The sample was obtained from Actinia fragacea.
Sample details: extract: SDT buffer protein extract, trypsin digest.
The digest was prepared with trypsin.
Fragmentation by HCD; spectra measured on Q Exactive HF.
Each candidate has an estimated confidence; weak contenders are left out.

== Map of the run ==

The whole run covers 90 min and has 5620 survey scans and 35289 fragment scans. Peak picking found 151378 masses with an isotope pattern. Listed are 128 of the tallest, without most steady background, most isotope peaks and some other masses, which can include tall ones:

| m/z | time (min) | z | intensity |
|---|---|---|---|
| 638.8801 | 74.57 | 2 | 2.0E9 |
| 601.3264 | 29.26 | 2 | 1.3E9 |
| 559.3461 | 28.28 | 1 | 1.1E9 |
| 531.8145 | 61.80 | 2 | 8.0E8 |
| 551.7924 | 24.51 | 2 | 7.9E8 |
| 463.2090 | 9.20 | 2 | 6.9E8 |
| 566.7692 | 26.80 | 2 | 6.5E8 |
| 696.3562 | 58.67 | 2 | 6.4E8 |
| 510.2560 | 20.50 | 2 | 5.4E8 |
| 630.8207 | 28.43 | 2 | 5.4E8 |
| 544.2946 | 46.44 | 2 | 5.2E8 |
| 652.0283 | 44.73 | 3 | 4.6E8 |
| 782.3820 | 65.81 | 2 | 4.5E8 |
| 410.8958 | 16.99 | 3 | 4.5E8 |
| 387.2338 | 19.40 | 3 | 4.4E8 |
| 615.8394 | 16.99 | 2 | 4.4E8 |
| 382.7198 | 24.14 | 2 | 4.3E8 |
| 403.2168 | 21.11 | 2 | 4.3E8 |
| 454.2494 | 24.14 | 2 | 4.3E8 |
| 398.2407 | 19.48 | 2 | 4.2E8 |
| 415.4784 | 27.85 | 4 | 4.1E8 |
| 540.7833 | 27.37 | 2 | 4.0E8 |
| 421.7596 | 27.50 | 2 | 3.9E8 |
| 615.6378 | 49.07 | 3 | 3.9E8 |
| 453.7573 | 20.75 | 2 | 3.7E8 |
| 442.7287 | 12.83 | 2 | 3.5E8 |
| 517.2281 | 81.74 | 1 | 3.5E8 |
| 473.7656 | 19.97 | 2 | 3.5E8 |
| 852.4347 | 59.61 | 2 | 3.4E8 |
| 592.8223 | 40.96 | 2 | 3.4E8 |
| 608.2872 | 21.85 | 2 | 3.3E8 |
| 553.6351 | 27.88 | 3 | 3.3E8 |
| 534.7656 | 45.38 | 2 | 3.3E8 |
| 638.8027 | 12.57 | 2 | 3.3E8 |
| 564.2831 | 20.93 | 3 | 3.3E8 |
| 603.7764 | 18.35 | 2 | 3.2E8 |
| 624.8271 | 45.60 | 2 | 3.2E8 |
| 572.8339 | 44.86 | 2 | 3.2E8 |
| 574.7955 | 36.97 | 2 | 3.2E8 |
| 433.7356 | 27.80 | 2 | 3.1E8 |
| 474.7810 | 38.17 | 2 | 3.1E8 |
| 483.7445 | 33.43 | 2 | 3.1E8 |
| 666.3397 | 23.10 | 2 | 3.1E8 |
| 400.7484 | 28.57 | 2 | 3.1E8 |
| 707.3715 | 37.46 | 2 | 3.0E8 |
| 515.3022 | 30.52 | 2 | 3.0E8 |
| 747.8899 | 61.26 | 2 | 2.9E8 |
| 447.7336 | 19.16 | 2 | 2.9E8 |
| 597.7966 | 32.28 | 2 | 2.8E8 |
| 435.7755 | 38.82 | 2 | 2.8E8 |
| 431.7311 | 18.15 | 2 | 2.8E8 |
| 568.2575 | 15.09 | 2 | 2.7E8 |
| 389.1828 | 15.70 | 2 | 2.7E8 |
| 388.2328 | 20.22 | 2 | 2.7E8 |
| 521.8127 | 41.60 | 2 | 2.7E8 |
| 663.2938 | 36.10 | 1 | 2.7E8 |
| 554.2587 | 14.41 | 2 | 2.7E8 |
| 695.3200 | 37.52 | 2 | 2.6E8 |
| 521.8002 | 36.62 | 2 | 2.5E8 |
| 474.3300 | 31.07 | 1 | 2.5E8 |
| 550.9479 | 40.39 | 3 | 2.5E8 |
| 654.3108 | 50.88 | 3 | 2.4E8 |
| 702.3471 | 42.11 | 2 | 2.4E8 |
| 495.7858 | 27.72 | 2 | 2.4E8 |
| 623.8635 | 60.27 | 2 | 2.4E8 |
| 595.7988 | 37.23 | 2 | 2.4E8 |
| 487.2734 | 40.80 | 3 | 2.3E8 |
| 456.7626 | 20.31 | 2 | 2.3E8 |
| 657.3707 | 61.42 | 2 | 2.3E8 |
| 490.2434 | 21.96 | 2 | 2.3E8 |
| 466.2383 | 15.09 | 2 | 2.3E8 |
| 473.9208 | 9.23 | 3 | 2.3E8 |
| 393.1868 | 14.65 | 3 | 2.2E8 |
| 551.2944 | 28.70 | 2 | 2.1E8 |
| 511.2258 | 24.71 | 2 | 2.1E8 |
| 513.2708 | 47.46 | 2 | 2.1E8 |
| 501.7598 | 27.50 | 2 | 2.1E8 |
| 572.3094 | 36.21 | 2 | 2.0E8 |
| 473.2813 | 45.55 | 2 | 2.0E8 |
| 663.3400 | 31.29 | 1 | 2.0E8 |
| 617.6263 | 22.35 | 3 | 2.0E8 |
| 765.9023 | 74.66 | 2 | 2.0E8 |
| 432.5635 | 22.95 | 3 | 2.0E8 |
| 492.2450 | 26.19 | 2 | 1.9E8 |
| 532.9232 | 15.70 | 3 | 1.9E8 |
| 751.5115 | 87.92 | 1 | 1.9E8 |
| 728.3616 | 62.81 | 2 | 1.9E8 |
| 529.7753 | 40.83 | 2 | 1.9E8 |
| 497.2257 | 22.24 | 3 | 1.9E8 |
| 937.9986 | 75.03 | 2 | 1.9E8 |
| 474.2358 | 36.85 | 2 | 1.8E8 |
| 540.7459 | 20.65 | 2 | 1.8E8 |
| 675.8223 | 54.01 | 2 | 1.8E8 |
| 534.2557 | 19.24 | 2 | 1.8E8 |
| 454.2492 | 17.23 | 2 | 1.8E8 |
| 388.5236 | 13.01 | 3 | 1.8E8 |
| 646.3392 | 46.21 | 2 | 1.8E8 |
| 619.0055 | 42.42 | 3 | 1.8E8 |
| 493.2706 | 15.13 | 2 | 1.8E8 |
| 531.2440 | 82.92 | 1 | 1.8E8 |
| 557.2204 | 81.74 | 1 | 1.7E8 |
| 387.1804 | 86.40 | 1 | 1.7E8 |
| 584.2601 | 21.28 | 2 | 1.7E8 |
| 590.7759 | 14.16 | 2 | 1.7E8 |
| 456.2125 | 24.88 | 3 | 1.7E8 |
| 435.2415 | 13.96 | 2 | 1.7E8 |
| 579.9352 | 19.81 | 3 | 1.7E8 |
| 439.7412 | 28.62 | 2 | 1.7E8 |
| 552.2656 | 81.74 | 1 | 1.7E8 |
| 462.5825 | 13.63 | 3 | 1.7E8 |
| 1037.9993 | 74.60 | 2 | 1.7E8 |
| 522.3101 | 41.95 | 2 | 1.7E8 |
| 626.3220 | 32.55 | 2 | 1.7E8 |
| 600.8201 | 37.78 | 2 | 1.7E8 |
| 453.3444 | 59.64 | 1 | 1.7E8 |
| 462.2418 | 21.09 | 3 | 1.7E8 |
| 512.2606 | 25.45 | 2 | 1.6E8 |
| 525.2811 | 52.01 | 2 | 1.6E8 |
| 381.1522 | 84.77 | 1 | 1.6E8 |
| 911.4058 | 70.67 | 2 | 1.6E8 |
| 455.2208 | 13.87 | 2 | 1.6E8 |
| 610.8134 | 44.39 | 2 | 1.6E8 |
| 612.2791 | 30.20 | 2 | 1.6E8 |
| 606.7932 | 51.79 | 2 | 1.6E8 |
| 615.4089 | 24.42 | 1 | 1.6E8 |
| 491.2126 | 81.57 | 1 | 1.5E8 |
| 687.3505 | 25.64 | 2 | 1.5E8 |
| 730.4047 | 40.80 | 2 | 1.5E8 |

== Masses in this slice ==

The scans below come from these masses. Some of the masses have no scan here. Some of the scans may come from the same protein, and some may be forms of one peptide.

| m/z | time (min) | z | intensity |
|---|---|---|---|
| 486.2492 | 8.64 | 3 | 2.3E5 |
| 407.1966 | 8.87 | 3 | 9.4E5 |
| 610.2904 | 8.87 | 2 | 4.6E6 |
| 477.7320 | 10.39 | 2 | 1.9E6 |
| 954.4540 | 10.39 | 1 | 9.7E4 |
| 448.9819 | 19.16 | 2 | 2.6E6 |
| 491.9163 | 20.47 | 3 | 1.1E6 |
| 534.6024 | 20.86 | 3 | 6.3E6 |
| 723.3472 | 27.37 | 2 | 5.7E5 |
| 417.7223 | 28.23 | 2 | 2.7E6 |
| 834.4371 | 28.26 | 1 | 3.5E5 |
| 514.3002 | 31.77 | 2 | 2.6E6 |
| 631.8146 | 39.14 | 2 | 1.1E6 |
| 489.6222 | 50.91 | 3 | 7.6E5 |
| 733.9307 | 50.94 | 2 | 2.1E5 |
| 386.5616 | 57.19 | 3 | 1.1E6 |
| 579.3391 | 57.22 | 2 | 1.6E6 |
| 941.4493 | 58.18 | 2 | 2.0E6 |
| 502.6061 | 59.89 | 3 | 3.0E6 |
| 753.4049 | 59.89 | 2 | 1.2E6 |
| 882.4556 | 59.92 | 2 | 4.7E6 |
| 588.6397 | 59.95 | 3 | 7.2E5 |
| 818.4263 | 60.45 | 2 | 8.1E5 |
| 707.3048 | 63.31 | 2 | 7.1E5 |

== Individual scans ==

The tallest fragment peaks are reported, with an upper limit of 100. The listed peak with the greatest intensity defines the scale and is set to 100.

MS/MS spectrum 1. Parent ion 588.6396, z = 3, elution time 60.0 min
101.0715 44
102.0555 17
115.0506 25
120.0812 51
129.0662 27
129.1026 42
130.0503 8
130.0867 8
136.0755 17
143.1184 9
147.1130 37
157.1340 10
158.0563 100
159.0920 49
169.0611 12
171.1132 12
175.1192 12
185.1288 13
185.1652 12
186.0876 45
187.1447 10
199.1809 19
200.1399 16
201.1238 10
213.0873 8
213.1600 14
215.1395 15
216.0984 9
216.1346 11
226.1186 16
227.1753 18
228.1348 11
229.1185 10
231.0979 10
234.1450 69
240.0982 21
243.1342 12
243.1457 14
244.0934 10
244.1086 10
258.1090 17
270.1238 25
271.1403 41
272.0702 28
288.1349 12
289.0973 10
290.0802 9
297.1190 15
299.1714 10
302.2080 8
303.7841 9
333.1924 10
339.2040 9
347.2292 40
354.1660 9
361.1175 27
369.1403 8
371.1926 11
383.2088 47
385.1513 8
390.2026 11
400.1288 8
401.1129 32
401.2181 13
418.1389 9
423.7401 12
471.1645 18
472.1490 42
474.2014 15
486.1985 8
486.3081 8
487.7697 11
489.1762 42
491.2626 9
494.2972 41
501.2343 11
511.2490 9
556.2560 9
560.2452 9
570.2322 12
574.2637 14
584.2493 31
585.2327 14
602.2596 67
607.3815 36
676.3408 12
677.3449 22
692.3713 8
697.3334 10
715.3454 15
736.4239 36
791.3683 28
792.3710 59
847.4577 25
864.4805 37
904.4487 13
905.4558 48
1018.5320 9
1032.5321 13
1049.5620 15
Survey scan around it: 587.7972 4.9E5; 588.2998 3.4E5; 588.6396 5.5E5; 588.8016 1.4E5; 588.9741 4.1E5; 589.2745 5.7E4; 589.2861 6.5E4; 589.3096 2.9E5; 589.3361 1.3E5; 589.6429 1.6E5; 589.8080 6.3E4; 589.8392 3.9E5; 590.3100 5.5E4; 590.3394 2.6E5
Leading candidate: QC(cam)EALLGQQELFLSK (confident)
Peak assignments: 101.0715 (a1+), 102.0555 (imm. E), 120.0812 (imm. F), 129.1026 (y1-H2O+), 130.0867 (y1-NH3+), 147.1130 (y1+), 216.1346 (y2-H2O+), 234.1450 (y2+), 272.0702 (b2-NH3+), 289.0973 (b2+), 299.1714 (LGQ internal), 347.2292 (y3+), 361.1175 (C(cam)EA internal), 371.1926 (QEL internal), 390.2026 (ELF internal), 400.1288 (b3-H2O+), 401.1129 (b3-NH3+), 418.1389 (b3+), 423.7401 (y7-H2O++), 471.1645 (b4-H2O+), 472.1490 (b4-NH3+), 474.2014 (C(cam)EAL internal), 487.7697 (y8-H2O++), 489.1762 (b4+), 494.2972 (y4+), 574.2637 (a5+), 584.2493 (b5-H2O+), 585.2327 (b5-NH3+), 602.2596 (b5+), 607.3815 (y5+), 697.3334 (b6-H2O+), 715.3454 (b6+), 736.4239 (y6+), 847.4577 (y7-NH3+), 864.4805 (y7+), 1032.5321 (y9-NH3+), 1049.5620 (y9+)

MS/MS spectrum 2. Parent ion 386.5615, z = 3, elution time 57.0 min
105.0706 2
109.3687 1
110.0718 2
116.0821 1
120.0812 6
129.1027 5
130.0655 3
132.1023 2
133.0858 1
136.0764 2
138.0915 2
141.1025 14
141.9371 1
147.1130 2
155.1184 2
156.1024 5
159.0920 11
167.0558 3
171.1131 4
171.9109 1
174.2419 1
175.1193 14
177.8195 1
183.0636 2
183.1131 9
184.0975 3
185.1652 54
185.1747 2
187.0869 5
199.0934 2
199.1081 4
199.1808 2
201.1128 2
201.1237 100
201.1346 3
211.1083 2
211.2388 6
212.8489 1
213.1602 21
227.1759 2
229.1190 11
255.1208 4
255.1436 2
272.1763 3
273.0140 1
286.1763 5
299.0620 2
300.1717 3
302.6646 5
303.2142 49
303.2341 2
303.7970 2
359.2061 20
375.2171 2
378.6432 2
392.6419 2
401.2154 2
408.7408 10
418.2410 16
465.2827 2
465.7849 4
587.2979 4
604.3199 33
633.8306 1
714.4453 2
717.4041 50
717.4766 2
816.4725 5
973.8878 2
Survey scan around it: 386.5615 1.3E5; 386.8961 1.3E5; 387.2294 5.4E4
Leading candidate: DLLVLWDKR (confident)
Peak assignments: 159.0920 (imm. W), 175.1193 (y1+), 185.1652 (LV-CO internal), 199.1808 (LL-CO internal), 201.1128 (y3-NH3++), 201.1237 (a2+), 211.1083 (b2-H2O+), 213.1602 (LV internal), 227.1759 (LL internal), 229.1190 (b2+), 272.1763 (LW-CO internal), 300.1717 (LW internal), 302.6646 (y4++), 303.2142 (y2+), 359.2061 (y5++), 401.2154 (y3-NH3+), 408.7408 (y6++), 418.2410 (y3+), 465.2827 (y7++), 587.2979 (y4-NH3+), 604.3199 (y4+), 717.4041 (y5+), 816.4725 (y6+)

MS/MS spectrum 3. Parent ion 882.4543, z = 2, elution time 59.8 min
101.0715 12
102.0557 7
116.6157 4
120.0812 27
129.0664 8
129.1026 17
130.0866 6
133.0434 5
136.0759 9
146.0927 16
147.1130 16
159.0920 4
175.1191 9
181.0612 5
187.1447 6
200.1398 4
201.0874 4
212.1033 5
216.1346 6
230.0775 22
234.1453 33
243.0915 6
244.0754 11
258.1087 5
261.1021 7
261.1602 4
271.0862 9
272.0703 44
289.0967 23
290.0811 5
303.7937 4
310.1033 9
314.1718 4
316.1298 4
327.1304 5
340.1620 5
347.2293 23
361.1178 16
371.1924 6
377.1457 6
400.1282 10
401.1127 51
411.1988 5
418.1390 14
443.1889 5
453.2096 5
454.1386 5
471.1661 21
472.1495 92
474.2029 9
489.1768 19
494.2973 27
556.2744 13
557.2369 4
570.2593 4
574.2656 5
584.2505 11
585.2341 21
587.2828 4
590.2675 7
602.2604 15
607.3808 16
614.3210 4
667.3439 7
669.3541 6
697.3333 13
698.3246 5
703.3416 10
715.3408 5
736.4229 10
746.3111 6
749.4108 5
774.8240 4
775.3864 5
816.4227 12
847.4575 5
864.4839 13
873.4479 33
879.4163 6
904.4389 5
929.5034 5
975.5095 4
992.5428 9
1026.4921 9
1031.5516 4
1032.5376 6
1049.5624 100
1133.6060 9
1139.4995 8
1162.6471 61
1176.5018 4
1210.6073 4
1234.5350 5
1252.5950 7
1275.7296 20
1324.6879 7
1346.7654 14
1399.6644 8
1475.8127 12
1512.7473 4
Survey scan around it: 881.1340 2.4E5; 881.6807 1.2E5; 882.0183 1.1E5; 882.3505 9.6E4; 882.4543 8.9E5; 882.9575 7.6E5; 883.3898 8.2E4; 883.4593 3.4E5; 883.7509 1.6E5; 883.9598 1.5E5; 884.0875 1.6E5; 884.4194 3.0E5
Same neutral mass as scan 1, at another charge and at about the same time. The peaks in common include scan 1's y1+, y2+, y3+, y4+, y5+, y6+, y7+ and y9+.
Leading candidate: QC(cam)EALLGQQELFLSK (confident)
Peak assignments: 101.0715 (a1+), 102.0557 (imm. E), 120.0812 (imm. F), 129.1026 (y1-H2O+), 130.0866 (y1-NH3+), 133.0434 (imm. C(cam)), 147.1130 (y1+), 201.0874 (EA internal), 216.1346 (y2-H2O+), 234.1453 (y2+), 258.1087 (QE internal), 261.1021 (a2+), 261.1602 (LF internal), 271.0862 (b2-H2O+), 272.0703 (b2-NH3+), 289.0967 (b2+), 290.0811 (C(cam)E internal), 314.1718 (EAL internal), 347.2293 (y3+), 361.1178 (C(cam)EA internal), 371.1924 (QEL internal), 400.1282 (b3-H2O+), 401.1127 (b3-NH3+), 418.1390 (b3+), 443.1889 (GQQE internal), 471.1661 (b4-H2O+), 472.1495 (b4-NH3+), 474.2029 (C(cam)EAL internal), 489.1768 (b4+), 494.2973 (y4+), 574.2656 (a5+), 584.2505 (b5-H2O+), 585.2341 (b5-NH3+), 602.2604 (b5+), 607.3808 (y5+), 697.3333 (b6-H2O+), 698.3246 (b6-NH3+), 715.3408 (b6+), 736.4229 (y6+), 847.4575 (y7-NH3+), 864.4839 (y7+), 873.4479 (prec-H2O++), 975.5095 (y8-NH3+), 992.5428 (y8+), 1031.5516 (y9-H2O+), 1032.5376 (y9-NH3+), 1049.5624 (y9+), 1162.6471 (y10+), 1252.5950 (b11-H2O+), 1275.7296 (y11+), 1346.7654 (y12+), 1399.6644 (b12-H2O+), 1475.8127 (y13+), 1512.7473 (b13-H2O+)

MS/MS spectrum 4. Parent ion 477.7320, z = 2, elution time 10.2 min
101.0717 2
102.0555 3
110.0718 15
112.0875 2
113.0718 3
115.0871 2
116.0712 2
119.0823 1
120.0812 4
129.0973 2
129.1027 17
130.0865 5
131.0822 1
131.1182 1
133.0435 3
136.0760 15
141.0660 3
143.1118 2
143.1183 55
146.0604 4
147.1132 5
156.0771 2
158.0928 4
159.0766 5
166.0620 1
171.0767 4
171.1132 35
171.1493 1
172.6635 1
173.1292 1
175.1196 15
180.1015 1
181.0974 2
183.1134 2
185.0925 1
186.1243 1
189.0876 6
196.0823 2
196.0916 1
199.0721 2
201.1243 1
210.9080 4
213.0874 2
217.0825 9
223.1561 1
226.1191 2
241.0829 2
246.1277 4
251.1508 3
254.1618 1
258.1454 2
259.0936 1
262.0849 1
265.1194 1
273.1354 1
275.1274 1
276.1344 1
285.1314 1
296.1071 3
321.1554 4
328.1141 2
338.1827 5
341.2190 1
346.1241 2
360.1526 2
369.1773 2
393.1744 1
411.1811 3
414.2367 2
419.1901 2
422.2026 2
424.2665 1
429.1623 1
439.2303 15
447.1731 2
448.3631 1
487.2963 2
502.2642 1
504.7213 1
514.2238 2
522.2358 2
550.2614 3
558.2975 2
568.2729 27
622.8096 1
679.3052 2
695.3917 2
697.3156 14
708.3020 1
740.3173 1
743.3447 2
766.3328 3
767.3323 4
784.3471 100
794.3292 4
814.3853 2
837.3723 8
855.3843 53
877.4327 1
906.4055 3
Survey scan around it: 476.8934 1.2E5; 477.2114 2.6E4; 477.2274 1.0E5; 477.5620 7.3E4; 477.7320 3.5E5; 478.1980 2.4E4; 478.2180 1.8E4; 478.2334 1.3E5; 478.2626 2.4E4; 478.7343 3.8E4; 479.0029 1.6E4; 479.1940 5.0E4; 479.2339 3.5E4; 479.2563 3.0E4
Leading candidate: VASEETYR (confident)
Peak assignments: 102.0555 (imm. E), 112.0875 (imm. R-NH3), 131.0822 (AS-CO internal), 136.0760 (imm. Y), 141.0660 (AS-H2O internal), 143.1183 (a2+), 158.0928 (y1-NH3+), 159.0766 (AS internal), 171.1132 (b2+), 175.1196 (y1+), 189.0876 (SE-CO internal), 199.0721 (SE-H2O internal), 217.0825 (SE internal), 241.0829 (EE-H2O internal), 258.1454 (b3+), 259.0936 (EE internal), 265.1194 (TY internal), 321.1554 (y2-NH3+), 328.1141 (SEE-H2O internal), 338.1827 (y2+), 346.1241 (SEE internal), 369.1773 (b4-H2O+), 419.1901 (y7-H2O++), 422.2026 (y3-NH3+), 439.2303 (y3+), 447.1731 (SEET internal), 550.2614 (y4-H2O+), 568.2729 (y4+), 679.3052 (y5-H2O+), 697.3156 (y5+), 766.3328 (y6-H2O+), 784.3471 (y6+), 837.3723 (y7-H2O+), 855.3843 (y7+)

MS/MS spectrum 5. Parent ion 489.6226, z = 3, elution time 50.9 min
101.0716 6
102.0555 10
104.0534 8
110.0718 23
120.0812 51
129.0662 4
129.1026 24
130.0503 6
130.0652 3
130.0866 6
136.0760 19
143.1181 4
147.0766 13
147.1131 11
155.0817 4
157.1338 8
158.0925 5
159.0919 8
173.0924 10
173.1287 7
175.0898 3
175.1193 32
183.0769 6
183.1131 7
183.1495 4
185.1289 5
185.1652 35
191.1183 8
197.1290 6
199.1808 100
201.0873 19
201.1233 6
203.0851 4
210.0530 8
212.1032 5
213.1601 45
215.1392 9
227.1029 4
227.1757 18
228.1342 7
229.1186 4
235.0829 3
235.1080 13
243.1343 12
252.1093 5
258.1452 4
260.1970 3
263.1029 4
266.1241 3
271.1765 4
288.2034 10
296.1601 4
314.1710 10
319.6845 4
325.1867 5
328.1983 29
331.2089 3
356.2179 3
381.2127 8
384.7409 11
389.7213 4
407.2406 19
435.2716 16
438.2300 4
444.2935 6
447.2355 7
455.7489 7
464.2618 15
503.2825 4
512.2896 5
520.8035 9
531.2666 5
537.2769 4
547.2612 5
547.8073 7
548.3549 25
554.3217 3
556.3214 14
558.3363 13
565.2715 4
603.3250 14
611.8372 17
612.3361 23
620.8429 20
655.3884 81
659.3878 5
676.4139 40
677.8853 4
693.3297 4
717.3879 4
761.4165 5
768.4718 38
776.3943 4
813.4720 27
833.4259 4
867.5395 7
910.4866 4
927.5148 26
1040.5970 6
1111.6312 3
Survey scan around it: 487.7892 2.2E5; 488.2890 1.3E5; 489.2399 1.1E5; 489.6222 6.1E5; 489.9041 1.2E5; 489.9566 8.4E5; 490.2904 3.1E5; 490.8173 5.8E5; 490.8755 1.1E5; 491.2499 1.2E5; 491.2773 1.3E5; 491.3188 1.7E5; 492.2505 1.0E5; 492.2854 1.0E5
Leading candidate: LIEALNHQLFIR (confident)
Peak assignments: 101.0716 (imm. Q), 102.0555 (imm. E), 110.0718 (imm. H), 120.0812 (imm. F), 157.1338 (AL-CO internal), 158.0925 (y1-NH3+), 173.0924 (EA-CO internal), 175.1193 (y1+), 183.0769 (EA-H2O internal), 185.1289 (AL internal), 199.1808 (a2+), 201.0873 (EA internal), 215.1392 (IE-CO internal), 227.1757 (b2+), 228.1342 (LN internal), 243.1343 (IE internal), 252.1093 (NH internal), 266.1241 (HQ internal), 271.1765 (y2-NH3+), 288.2034 (y2+), 296.1601 (IEA-H2O internal), 314.1710 (IEA internal), 356.2179 (b3+), 407.2406 (y6++), 435.2716 (y3+), 455.7489 (y7-NH3++), 464.2618 (y7++), 512.2896 (y8-NH3++), 520.8035 (y8++), 547.8073 (y9-NH3++), 548.3549 (y4+), 556.3214 (y9++), 611.8372 (y10-H2O++), 612.3361 (y10-NH3++), 620.8429 (y10++), 659.3878 (y5-NH3+), 676.4139 (y5+), 813.4720 (y6+), 910.4866 (y7-NH3+), 927.5148 (y7+), 1040.5970 (y8+), 1111.6312 (y9+)

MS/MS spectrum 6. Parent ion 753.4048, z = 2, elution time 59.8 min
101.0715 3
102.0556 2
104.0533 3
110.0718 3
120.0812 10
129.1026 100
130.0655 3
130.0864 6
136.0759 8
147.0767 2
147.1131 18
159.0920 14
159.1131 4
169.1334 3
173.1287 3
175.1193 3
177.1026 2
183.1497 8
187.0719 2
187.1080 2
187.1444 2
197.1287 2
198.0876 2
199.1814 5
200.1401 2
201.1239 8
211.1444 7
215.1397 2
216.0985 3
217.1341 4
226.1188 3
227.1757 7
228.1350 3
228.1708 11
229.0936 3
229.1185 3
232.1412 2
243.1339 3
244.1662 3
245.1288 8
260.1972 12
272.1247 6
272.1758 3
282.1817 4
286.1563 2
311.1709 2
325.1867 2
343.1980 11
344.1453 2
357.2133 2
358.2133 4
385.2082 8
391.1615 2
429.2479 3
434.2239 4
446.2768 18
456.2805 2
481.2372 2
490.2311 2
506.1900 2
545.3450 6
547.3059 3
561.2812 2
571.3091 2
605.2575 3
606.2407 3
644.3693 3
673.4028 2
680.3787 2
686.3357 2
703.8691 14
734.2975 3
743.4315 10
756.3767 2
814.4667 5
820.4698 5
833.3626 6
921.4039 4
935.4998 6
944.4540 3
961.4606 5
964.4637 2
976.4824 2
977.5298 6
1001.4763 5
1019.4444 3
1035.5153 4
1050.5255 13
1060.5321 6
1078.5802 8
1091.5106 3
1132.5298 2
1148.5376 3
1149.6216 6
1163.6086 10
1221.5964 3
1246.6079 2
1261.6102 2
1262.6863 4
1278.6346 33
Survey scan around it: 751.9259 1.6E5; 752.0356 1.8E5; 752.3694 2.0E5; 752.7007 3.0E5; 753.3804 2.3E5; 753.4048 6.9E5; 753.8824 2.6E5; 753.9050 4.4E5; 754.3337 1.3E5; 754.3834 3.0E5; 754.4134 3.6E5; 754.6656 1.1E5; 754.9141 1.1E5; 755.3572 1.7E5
Leading candidate: VKDLDDFQVWLK (confident)
Peak assignments: 101.0715 (imm. Q), 120.0812 (imm. F), 129.1026 (y1-H2O+), 130.0864 (y1-NH3+), 147.1131 (y1+), 159.0920 (imm. W), 211.1444 (b2-NH3+), 228.1708 (b2+), 260.1972 (y2+), 325.1867 (b3-H2O+), 343.1980 (b3+), 344.1453 (DLD internal), 357.2133 (KDL internal), 391.1615 (DFQ internal), 429.2479 (y3-NH3+), 446.2768 (y3+), 456.2805 (b4+), 481.2372 (b8++), 490.2311 (DFQV internal), 506.1900 (DDFQ internal), 545.3450 (y4+), 561.2812 (FQVW internal), 571.3091 (b5+), 673.4028 (y5+), 686.3357 (b6+), 703.8691 (y11++), 820.4698 (y6+), 935.4998 (y7+), 961.4606 (b8+), 1050.5255 (y8+), 1060.5321 (b9+), 1163.6086 (y9+), 1246.6079 (b10+), 1261.6102 (y10-NH3+), 1278.6346 (y10+)

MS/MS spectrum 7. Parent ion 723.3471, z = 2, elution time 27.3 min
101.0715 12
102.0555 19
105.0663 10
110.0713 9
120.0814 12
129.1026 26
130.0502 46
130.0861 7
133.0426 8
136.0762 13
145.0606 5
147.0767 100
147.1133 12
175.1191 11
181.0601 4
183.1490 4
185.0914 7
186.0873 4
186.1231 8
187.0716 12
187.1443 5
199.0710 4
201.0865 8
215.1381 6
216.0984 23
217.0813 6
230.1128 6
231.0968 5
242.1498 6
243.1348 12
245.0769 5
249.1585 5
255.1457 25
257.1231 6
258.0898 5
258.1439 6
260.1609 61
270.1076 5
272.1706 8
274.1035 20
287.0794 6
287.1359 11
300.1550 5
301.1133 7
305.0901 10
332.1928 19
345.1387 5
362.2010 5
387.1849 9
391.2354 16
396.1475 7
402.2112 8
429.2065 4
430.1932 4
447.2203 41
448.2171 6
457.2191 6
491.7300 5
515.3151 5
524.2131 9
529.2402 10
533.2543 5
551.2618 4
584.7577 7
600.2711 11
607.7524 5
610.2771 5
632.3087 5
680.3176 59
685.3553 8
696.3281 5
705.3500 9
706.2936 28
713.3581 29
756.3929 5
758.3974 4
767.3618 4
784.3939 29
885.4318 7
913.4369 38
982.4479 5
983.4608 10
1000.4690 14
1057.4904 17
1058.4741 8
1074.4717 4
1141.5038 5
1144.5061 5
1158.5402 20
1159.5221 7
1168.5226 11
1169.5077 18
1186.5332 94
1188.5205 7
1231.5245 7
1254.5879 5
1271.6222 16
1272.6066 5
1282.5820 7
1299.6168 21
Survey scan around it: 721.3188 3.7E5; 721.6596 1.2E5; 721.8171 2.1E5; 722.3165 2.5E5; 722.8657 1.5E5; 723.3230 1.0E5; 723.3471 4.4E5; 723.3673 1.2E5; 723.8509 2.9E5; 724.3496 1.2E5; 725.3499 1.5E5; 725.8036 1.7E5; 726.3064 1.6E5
Leading candidate: QRDEALAESGELQ (confident)
Peak assignments: 101.0715 (a1+), 102.0555 (imm. E), 130.0502 (y1-NH3+), 145.0606 (SG internal), 147.0767 (y1+), 187.0716 (GE internal), 199.0710 (ES-H2O internal), 201.0865 (EA internal), 217.0813 (ES internal), 242.1498 (y2-H2O+), 243.1348 (y2-NH3+), 245.0769 (DE internal), 260.1609 (y2+), 274.1035 (ESG internal), 300.1550 (GEL internal), 345.1387 (AESG internal), 387.1849 (SGEL internal), 448.2171 (b8-H2O++), 457.2191 (b8++), 491.7300 (b9-H2O++), 529.2402 (b4+), 533.2543 (y5+), 600.2711 (b5+), 696.3281 (b6-NH3+), 713.3581 (b6+), 767.3618 (b7-NH3+), 784.3939 (b7+), 913.4369 (b8+), 1000.4690 (b9+), 1057.4904 (b10+), 1144.5061 (y11-NH3+), 1158.5402 (a11+), 1168.5226 (b11-H2O+), 1169.5077 (b11-NH3+), 1186.5332 (b11+), 1271.6222 (a12+), 1282.5820 (b12-NH3+), 1299.6168 (b12+)

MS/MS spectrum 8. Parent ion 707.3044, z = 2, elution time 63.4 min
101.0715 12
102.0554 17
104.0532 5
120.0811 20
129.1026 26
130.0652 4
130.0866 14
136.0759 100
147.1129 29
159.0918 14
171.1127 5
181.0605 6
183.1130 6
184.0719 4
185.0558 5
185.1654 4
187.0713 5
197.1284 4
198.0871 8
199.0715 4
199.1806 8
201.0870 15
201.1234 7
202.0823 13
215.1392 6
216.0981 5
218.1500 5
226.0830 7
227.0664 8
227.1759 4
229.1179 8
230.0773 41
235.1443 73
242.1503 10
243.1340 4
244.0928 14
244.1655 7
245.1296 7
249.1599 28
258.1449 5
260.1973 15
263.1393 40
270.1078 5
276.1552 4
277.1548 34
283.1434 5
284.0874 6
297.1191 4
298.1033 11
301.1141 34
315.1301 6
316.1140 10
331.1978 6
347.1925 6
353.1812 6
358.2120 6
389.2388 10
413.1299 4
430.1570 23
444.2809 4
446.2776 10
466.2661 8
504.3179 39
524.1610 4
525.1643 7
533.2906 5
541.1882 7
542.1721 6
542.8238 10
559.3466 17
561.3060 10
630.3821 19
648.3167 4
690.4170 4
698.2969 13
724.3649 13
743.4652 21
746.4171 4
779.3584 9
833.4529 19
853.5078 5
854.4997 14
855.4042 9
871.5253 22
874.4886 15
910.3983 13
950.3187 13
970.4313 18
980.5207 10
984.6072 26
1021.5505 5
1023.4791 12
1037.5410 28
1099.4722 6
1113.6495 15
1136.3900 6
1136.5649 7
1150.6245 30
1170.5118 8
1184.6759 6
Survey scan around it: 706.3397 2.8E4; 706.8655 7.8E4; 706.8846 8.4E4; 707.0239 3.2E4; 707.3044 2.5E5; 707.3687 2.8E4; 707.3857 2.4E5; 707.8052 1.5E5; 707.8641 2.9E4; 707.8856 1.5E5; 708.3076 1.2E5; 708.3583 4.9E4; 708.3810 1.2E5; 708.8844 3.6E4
Leading candidate: QDAEDMYDWLK (confident)
Peak assignments: 101.0715 (a1+), 102.0554 (imm. E), 104.0532 (imm. M), 129.1026 (y1-H2O+), 130.0866 (y1-NH3+), 136.0759 (imm. Y), 147.1129 (y1+), 159.0918 (imm. W), 216.0981 (a2+), 226.0830 (b2-H2O+), 227.0664 (b2-NH3+), 244.0928 (b2+), 260.1973 (y2+), 297.1191 (b3-H2O+), 298.1033 (b3-NH3+), 315.1301 (b3+), 316.1140 (DAE internal), 446.2776 (y3+), 525.1643 (DMYD internal), 541.1882 (b5-H2O+), 542.1721 (b5-NH3+), 561.3060 (y4+), 698.2969 (prec-H2O++), 724.3649 (y5+), 855.4042 (y6+), 950.3187 (b8-H2O+), 970.4313 (y7+), 1099.4722 (y8+), 1136.3900 (b9-H2O+), 1170.5118 (y9+)

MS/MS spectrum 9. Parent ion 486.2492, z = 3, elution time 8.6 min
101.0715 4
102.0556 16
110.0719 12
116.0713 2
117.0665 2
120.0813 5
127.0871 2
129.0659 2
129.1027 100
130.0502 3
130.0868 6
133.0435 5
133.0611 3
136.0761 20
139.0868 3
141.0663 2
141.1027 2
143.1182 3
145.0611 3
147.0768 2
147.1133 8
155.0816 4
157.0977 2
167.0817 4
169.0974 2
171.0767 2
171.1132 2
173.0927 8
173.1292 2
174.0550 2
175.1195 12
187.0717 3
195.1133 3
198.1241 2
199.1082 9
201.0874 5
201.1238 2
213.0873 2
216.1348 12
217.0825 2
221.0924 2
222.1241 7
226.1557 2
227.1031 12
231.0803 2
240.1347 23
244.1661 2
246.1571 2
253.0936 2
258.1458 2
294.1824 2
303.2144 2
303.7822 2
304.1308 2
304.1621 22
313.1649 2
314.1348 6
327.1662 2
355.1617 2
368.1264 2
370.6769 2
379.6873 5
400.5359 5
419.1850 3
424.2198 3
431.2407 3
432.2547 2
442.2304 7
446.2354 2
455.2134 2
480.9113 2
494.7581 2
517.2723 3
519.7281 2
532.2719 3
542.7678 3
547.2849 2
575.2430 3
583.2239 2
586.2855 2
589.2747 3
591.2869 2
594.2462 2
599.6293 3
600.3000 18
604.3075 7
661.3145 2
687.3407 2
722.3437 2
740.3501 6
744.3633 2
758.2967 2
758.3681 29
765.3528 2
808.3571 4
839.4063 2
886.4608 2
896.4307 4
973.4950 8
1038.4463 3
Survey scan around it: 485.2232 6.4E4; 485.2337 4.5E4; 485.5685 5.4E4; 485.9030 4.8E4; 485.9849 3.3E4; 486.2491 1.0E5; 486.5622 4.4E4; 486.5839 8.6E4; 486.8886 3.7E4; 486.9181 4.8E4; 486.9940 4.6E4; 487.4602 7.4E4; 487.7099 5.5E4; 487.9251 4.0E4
Leading candidate: EKPESKPEIDER (confident)
Peak assignments: 102.0556 (a1+), 169.0974 (b3-H2O++), 175.1195 (y1+), 240.1347 (b2-H2O+), 258.1458 (b2+), 304.1621 (y2+), 314.1348 (PES internal), 370.6769 (y6-H2O++), 379.6873 (y6++), 400.5359 (y10+++), 419.1850 (y3+), 442.2304 (KPES internal), 455.2134 (PEID internal), 532.2719 (y4+), 542.7678 (y9-H2O++), 591.2869 (y10-H2O++), 600.3000 (y10++), 661.3145 (y5+), 740.3501 (y6-H2O+), 758.3681 (y6+), 886.4608 (y7+), 973.4950 (y8+)

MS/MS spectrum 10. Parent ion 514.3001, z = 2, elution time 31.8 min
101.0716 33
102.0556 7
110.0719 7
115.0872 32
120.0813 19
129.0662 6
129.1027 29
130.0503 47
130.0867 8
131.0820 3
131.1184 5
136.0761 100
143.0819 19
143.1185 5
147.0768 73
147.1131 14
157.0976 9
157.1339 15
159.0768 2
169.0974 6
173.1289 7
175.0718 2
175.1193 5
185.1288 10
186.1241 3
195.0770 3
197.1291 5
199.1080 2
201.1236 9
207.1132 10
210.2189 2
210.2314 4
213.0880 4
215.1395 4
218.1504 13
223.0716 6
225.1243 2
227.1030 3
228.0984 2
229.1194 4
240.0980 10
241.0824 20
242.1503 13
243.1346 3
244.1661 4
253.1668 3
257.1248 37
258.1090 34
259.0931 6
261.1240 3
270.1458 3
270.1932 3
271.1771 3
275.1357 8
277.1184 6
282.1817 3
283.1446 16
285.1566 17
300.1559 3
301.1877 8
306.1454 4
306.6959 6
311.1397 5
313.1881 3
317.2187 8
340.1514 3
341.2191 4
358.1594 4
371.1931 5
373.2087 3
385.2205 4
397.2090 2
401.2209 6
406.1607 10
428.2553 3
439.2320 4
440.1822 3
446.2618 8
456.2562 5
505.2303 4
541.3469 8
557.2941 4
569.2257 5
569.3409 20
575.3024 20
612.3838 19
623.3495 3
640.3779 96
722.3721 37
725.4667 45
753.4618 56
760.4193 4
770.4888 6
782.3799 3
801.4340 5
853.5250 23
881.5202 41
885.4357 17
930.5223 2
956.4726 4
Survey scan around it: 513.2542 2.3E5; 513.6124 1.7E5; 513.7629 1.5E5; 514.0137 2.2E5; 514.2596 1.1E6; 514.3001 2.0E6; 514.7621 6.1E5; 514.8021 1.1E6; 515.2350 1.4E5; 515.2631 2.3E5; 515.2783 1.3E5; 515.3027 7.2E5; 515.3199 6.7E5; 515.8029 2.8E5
Leading candidate: LRDALALQQ (confident)
Peak assignments: 101.0716 (imm. Q), 129.0662 (y1-H2O+), 130.0503 (y1-NH3+), 147.0768 (y1+), 253.1668 (b2-NH3+), 257.1248 (y2-H2O+), 258.1090 (y2-NH3+), 270.1932 (b2+), 275.1357 (y2+), 300.1559 (DAL internal), 313.1881 (ALQ internal), 371.1931 (y3-NH3+), 385.2205 (b3+), 439.2320 (b4-NH3+), 456.2562 (b4+), 541.3469 (a5+), 569.3409 (b5+), 612.3838 (a6+), 623.3495 (b6-NH3+), 640.3779 (b6+), 725.4667 (a7+), 753.4618 (b7+), 853.5250 (a8+), 881.5202 (b8+)

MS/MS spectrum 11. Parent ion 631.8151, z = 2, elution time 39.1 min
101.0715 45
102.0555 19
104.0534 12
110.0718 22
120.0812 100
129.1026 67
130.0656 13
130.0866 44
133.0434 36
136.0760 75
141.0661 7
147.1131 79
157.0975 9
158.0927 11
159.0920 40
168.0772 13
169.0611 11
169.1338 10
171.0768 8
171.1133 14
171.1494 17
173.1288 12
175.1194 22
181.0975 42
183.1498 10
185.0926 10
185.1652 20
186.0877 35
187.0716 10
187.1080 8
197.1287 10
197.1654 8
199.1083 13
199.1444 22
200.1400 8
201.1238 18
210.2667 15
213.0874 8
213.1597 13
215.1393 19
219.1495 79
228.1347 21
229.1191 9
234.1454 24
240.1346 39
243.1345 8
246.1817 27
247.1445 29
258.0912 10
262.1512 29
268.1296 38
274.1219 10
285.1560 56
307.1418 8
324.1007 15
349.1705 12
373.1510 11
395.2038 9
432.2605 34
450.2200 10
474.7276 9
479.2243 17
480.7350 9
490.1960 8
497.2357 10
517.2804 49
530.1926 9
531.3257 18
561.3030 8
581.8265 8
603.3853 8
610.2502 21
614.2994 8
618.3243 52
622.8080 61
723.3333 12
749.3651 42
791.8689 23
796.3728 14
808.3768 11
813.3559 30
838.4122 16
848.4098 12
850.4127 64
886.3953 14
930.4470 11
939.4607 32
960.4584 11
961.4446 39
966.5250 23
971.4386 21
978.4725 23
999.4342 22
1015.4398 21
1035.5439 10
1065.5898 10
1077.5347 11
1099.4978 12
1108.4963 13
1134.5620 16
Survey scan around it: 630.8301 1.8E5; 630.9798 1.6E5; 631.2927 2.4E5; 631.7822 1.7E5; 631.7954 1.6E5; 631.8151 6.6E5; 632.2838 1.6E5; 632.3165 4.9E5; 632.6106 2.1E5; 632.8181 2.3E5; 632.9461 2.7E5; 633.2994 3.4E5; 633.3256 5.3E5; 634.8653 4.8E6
Leading candidate: QGVQTMGEWVK (confident)
Peak assignments: 101.0715 (a1+), 102.0555 (imm. E), 104.0534 (imm. M), 129.1026 (y1-H2O+), 130.0866 (y1-NH3+), 147.1131 (y1+), 158.0927 (a2+), 159.0920 (imm. W), 168.0772 (b2-H2O+), 169.0611 (b2-NH3+), 186.0877 (b2+), 246.1817 (y2+), 268.1296 (b3-NH3+), 285.1560 (b3+), 373.1510 (GEW internal), 395.2038 (b4-H2O+), 432.2605 (y3+), 480.7350 (y8-H2O++), 497.2357 (b5-NH3+), 561.3030 (y4+), 618.3243 (y5+), 622.8080 (prec-H2O++), 749.3651 (y6+), 813.3559 (b8-H2O+), 850.4127 (y7+), 960.4584 (y8-H2O+), 961.4446 (y8-NH3+), 978.4725 (y8+), 999.4342 (b9-H2O+), 1077.5347 (y9+), 1099.4978 (b10-NH3+), 1134.5620 (y10+)

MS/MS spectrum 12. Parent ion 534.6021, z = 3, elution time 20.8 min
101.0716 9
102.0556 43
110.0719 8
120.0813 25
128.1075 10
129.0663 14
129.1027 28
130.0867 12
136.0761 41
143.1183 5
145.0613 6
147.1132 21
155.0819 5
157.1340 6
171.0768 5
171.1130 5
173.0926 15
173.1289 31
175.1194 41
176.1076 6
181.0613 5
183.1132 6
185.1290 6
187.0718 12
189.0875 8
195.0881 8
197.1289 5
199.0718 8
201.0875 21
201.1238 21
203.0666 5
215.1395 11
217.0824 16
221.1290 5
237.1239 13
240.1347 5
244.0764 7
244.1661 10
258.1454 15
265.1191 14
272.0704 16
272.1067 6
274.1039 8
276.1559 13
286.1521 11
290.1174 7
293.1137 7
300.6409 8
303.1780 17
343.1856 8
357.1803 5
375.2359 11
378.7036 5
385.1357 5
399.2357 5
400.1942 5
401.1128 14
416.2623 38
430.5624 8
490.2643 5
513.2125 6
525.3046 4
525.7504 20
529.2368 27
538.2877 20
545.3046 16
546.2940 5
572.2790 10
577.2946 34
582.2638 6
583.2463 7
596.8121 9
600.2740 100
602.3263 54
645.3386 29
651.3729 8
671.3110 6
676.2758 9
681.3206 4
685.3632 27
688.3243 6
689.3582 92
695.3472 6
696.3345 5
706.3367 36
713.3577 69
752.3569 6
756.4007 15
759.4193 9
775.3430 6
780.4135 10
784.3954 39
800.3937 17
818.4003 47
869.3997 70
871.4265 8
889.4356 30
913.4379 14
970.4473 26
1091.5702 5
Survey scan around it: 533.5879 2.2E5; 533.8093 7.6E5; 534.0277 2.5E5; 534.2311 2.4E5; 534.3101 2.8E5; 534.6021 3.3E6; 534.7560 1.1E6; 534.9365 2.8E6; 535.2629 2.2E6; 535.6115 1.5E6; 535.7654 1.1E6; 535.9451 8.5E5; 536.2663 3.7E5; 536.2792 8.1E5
Relative to scan 7, this peptide measures about 156.10 Da heavier. Shared peaks include scan 7's b4+, b5+, b6+, b7+ and b8+. Shifted by that mass: that scan's y1+ to 303.1780 (y2+ here), y2+ to 416.2623 (y3+ here), y5+ to 689.3582 (y6+ here).
Leading candidate: QRDEALAESGELQR (confident)
Peak assignments: 101.0716 (a1+), 102.0556 (imm. E), 145.0613 (SG internal), 157.1340 (AL-CO internal), 173.0926 (EA-CO internal), 175.1194 (y1+), 185.1290 (AL internal), 187.0718 (GE internal), 189.0875 (ES-CO internal), 199.0718 (ES-H2O internal), 201.0875 (EA internal), 217.0824 (ES internal), 265.1191 (b4++), 274.1039 (ESG internal), 286.1521 (y2-NH3+), 300.6409 (b5++), 303.1780 (y2+), 357.1803 (b6++), 399.2357 (y3-NH3+), 400.1942 (b3+), 416.2623 (y3+), 529.2368 (b4+), 545.3046 (y4+), 572.2790 (a5+), 582.2638 (b5-H2O+), 583.2463 (b5-NH3+), 600.2740 (b5+), 602.3263 (y5+), 685.3632 (a6+), 689.3582 (y6+), 695.3472 (b6-H2O+), 696.3345 (b6-NH3+), 713.3577 (b6+), 756.4007 (a7+), 784.3954 (b7+), 800.3937 (y7-H2O+), 818.4003 (y7+), 871.4265 (y8-H2O+), 889.4356 (y8+), 913.4379 (b8+)

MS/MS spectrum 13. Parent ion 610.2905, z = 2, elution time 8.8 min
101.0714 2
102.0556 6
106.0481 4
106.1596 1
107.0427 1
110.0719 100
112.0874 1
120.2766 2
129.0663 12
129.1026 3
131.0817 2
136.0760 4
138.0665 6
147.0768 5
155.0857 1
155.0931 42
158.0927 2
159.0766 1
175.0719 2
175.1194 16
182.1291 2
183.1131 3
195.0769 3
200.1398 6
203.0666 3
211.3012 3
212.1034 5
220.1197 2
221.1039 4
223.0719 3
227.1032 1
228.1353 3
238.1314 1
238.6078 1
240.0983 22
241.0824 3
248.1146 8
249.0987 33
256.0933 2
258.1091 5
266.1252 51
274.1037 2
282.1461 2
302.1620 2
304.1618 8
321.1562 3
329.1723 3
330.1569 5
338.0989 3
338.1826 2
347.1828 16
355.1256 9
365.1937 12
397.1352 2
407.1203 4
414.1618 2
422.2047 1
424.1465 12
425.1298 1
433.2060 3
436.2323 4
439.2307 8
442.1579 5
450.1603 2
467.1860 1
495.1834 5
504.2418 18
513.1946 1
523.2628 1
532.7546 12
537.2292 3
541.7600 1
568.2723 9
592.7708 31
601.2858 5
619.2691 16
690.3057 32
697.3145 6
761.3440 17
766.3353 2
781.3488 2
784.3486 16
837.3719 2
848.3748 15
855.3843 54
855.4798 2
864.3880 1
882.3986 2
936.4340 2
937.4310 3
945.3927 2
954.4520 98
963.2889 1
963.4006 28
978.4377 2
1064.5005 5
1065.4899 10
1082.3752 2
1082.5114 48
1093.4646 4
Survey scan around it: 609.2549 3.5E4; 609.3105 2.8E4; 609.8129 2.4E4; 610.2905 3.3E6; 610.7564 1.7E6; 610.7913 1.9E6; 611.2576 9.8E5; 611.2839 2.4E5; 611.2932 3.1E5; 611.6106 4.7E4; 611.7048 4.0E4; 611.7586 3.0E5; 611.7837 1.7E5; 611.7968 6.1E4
Compared with scan 4, the neutral mass is about 265.12 Da heavier. Shared peaks include scan 4's y1+, y2+, y3+, y4+, y5+, y6+ and y7+. Moved by the same mass: that scan's b2+ to 436.2323 (b4+ here), b3+ to 523.2628 (b5+ here).
Leading candidate: HQVASEETYR (confident)
Peak assignments: 101.0714 (imm. Q), 102.0556 (imm. E), 110.0719 (imm. H), 112.0874 (imm. R-NH3), 131.0817 (AS-CO internal), 136.0760 (imm. Y), 158.0927 (y1-NH3+), 159.0766 (AS internal), 175.1194 (y1+), 200.1398 (QV-CO internal), 228.1353 (QV internal), 238.1314 (a2+), 248.1146 (b2-H2O+), 249.0987 (b2-NH3+), 266.1252 (b2+), 321.1562 (y2-NH3+), 338.1826 (y2+), 347.1828 (b3-H2O+), 365.1937 (b3+), 422.2047 (y3-NH3+), 436.2323 (b4+), 439.2307 (y3+), 523.2628 (b5+), 532.7546 (y9-H2O++), 541.7600 (y9++), 568.2723 (y4+), 601.2858 (prec-H2O++), 697.3145 (y5+), 766.3353 (y6-H2O+), 781.3488 (b7+), 784.3486 (y6+), 837.3719 (y7-H2O+), 855.3843 (y7+), 864.3880 (b8-H2O+), 882.3986 (b8+), 937.4310 (y8-NH3+), 954.4520 (y8+), 1064.5005 (y9-H2O+), 1065.4899 (y9-NH3+), 1082.5114 (y9+)
Probably mixed in: EQDSAADAEER (2+, m/z 610.76): 258.1091 (b2+), 304.1618 (y2+), 433.2060 (y3+), 504.2418 (y4+), 619.2691 (y5+), 690.3057 (y6+), 761.3440 (y7+), 848.3748 (y8+), 963.4006 (y9+)

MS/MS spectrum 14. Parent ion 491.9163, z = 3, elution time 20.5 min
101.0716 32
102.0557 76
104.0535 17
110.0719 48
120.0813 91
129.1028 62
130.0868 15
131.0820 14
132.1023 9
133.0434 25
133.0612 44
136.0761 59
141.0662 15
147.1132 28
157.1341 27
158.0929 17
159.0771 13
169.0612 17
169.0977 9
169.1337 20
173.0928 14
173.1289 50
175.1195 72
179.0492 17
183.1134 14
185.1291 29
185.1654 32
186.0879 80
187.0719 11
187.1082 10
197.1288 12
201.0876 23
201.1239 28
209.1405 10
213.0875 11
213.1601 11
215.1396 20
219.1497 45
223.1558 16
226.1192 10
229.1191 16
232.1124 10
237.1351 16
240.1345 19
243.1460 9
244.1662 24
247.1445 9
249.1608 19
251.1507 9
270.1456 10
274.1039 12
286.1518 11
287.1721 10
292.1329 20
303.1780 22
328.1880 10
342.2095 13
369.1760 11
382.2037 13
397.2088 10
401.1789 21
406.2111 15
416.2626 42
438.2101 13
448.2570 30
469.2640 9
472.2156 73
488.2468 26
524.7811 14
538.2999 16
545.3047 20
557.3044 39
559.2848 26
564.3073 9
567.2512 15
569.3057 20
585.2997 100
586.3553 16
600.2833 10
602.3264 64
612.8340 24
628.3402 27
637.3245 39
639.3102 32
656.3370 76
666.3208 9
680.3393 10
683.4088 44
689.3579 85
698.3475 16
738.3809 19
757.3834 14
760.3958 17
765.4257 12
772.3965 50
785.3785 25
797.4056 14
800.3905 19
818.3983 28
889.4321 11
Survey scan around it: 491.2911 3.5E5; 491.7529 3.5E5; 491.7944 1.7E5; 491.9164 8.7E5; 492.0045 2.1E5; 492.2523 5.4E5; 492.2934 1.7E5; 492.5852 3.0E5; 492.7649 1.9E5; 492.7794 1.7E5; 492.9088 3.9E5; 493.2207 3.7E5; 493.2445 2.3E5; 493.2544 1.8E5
Against scan 12, the neutral mass is about 128.06 Da lighter. Recurring here: that scan's y1+, y2+, y3+, y4+, y5+, y6+, y7+ and y8+. Shifted by that mass: that scan's b4+ to 401.1789 (b3+ here), b5+ to 472.2156 (b4+ here), b6+ to 585.2997 (b5+ here), b7+ to 656.3370 (b6+ here), b8+ to 785.3785 (b7+ here).
Leading candidate: RDEALAESGELQR (confident)
Peak assignments: 101.0716 (imm. Q), 102.0557 (imm. E), 158.0929 (y1-NH3+), 175.1195 (y1+), 274.1039 (ESG internal), 286.1518 (y2-NH3+), 303.1780 (y2+), 401.1789 (b3+), 416.2626 (y3+), 472.2156 (b4+), 545.3047 (y4+), 557.3044 (a5+), 585.2997 (b5+), 602.3264 (y5+), 628.3402 (a6+), 639.3102 (b6-NH3+), 656.3370 (b6+), 689.3579 (y6+), 757.3834 (a7+), 785.3785 (b7+), 800.3905 (y7-H2O+), 818.3983 (y7+), 889.4321 (y8+)

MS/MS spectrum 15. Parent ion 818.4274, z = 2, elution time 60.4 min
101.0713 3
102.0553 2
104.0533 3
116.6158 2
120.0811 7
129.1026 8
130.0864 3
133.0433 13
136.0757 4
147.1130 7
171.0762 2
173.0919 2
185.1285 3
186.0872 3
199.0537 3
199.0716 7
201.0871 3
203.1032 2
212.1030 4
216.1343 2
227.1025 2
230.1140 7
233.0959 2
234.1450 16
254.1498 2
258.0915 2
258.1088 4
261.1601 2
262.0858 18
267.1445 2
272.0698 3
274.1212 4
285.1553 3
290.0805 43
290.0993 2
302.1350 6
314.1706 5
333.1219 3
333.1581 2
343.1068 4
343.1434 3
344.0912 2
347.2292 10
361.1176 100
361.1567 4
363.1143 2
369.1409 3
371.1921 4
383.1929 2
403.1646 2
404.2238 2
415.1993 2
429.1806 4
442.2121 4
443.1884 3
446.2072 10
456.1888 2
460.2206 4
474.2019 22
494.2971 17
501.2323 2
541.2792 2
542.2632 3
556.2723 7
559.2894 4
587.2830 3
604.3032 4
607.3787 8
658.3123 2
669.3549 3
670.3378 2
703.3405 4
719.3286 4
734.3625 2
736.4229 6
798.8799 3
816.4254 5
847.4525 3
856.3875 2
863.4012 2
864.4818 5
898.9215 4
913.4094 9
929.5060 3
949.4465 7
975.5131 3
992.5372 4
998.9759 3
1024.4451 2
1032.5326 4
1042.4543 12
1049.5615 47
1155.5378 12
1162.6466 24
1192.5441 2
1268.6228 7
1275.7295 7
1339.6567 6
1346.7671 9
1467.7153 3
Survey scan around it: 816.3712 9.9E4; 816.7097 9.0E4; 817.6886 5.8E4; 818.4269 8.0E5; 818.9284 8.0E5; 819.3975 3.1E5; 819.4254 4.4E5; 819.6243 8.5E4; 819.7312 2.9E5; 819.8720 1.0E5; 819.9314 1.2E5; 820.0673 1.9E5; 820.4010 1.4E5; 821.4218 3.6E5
Relative to scan 3, the neutral mass is about 128.05 Da lighter. The peaks in common include scan 3's y5+, y6+, y7+, y8+, y9+, y10+, y11+ and y12+. Moved by the same mass: scan 3's b3+ to 290.0805 (b2+ here), b4+ to 361.1176 (b3+ here), b5+ to 474.2019 (b4+ here), b6+ to 587.2830 (b5+ here).
Leading candidate: C(cam)EALLGQQELFLSK (confident)
Peak assignments: 101.0713 (imm. Q), 102.0553 (imm. E), 120.0811 (imm. F), 129.1026 (y1-H2O+), 130.0864 (y1-NH3+), 133.0433 (a1+), 147.1130 (y1+), 173.0919 (EA-CO internal), 185.1285 (AL internal), 186.0872 (GQ internal), 201.0871 (EA internal), 216.1343 (y2-H2O+), 230.1140 (QE-CO internal), 234.1450 (y2+), 258.1088 (QE internal), 261.1601 (LF internal), 262.0858 (a2+), 272.0698 (b2-H2O+), 290.0805 (b2+), 314.1706 (EAL internal), 333.1219 (a3+), 343.1068 (b3-H2O+), 347.2292 (y3+), 361.1176 (b3+), 371.1921 (QEL internal), 443.1884 (GQQE internal), 446.2072 (a4+), 456.1888 (b4-H2O+), 474.2019 (b4+), 494.2971 (y4+), 559.2894 (a5+), 587.2830 (b5+), 607.3787 (y5+), 736.4229 (y6+), 847.4525 (y7-NH3+), 864.4818 (y7+), 975.5131 (y8-NH3+), 992.5372 (y8+), 1032.5326 (y9-NH3+), 1049.5615 (y9+), 1162.6466 (y10+), 1275.7295 (y11+), 1346.7671 (y12+)

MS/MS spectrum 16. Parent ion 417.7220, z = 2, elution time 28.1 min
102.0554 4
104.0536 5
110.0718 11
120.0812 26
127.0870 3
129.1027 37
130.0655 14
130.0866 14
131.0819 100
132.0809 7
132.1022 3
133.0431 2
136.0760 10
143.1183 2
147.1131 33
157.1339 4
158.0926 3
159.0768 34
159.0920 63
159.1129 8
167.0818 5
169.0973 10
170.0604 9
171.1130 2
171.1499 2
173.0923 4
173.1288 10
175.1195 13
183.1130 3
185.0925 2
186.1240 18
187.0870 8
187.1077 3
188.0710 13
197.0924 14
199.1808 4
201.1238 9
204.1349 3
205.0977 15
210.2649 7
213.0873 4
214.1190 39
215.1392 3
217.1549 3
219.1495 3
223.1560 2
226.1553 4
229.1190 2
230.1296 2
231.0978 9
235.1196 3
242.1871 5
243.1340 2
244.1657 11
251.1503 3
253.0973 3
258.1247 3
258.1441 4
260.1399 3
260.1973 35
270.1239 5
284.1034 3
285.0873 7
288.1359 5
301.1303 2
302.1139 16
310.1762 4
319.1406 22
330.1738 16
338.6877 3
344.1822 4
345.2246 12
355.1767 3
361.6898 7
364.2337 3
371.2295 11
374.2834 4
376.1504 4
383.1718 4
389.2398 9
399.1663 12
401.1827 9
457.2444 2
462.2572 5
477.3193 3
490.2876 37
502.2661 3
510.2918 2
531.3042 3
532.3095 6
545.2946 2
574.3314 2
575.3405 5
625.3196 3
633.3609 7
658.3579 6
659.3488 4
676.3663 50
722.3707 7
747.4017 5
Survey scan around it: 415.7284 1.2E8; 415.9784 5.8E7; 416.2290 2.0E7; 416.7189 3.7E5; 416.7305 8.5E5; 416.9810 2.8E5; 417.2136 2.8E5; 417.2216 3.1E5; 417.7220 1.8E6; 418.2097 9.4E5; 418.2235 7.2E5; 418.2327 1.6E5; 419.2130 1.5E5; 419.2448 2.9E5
Leading candidate: SAWTELK (confident)
Peak assignments: 102.0554 (imm. E), 129.1027 (y1-H2O+), 130.0866 (y1-NH3+), 131.0819 (a2+), 147.1131 (y1+), 159.0768 (b2+), 159.0920 (imm. W), 213.0873 (TE-H2O internal), 215.1392 (EL-CO internal), 230.1296 (AW-CO internal), 231.0978 (TE internal), 242.1871 (y2-H2O+), 243.1340 (EL internal), 258.1247 (AW internal), 260.1399 (WT-CO internal), 260.1973 (y2+), 270.1239 (WT-H2O internal), 288.1359 (WT internal), 330.1738 (y5-NH3++), 338.6877 (y5++), 344.1822 (TEL internal), 371.2295 (y3-H2O+), 389.2398 (y3+), 490.2876 (y4+), 658.3579 (y5-H2O+), 676.3663 (y5+), 747.4017 (y6+)

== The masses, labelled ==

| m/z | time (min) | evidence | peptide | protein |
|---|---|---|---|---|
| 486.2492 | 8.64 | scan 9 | EKPESKPEIDER | Spectrin beta chain (A0A6P8HCV3) |
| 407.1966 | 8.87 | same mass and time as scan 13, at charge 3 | HQVASEETYR | Spectrin beta chain (A0A6P8HCV3) |
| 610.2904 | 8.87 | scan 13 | HQVASEETYR | Spectrin beta chain (A0A6P8HCV3) |
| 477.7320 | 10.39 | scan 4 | VASEETYR | Spectrin beta chain (A0A6P8HCV3) |
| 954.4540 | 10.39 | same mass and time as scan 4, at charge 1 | VASEETYR | Spectrin beta chain (A0A6P8HCV3) |
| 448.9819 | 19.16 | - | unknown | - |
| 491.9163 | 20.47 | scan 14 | RDEALAESGELQR | Spectrin beta chain (A0A6P8HCV3) |
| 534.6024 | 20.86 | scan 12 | QRDEALAESGELQR | Spectrin beta chain (A0A6P8HCV3) |
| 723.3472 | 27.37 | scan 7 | QRDEALAESGELQ | Spectrin beta chain (A0A6P8HCV3) |
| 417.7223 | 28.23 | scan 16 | SAWTELK | Spectrin beta chain (A0A6P8HCV3) |
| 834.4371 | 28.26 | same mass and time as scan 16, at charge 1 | SAWTELK | Spectrin beta chain (A0A6P8HCV3) |
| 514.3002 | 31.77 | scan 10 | LRDALALQQ | Spectrin beta chain (A0A6P8HCV3) |
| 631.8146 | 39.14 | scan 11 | QGVQTMGEWVK | Spectrin beta chain (A0A6P8HCV3) |
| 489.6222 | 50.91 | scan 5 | LIEALNHQLFIR | Spectrin beta chain (A0A6P8HCV3) |
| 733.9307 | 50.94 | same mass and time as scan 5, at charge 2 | LIEALNHQLFIR | Spectrin beta chain (A0A6P8HCV3) |
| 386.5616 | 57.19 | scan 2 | DLLVLWDKR | Spectrin beta chain (A0A6P8HCV3) |
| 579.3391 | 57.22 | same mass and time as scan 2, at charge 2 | DLLVLWDKR | Spectrin beta chain (A0A6P8HCV3) |
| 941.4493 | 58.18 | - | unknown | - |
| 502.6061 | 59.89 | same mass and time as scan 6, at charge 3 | VKDLDDFQVWLK | Spectrin beta chain (A0A6P8HCV3) |
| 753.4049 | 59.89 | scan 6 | VKDLDDFQVWLK | Spectrin beta chain (A0A6P8HCV3) |
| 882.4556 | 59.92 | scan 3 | QC(cam)EALLGQQELFLSK | Spectrin beta chain (A0A6P8HCV3) |
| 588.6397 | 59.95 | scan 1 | QC(cam)EALLGQQELFLSK | Spectrin beta chain (A0A6P8HCV3) |
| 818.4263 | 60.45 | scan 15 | C(cam)EALLGQQELFLSK | Spectrin beta chain (A0A6P8HCV3) |
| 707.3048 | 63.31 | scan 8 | QDAEDMYDWLK | Spectrin beta chain (A0A6P8HCV3) |

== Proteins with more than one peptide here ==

- Scans 1, 2, 3, 4, 5, 6, 7, 8, 9, 10, 11, 12, 13, 14, 15 and 16: 15 peptides of Spectrin beta chain (LOC116290061, A0A6P8HCV3, Actinia tenebrosa). These scans cover residues 1087-1093, 1098-1111, 1113-1124, 1198-1206, 1210-1221, 1225-1239, 1316-1324, 1327-1337, 1340-1349, 1388-1399 and 1432-1442 of its 2363 residues.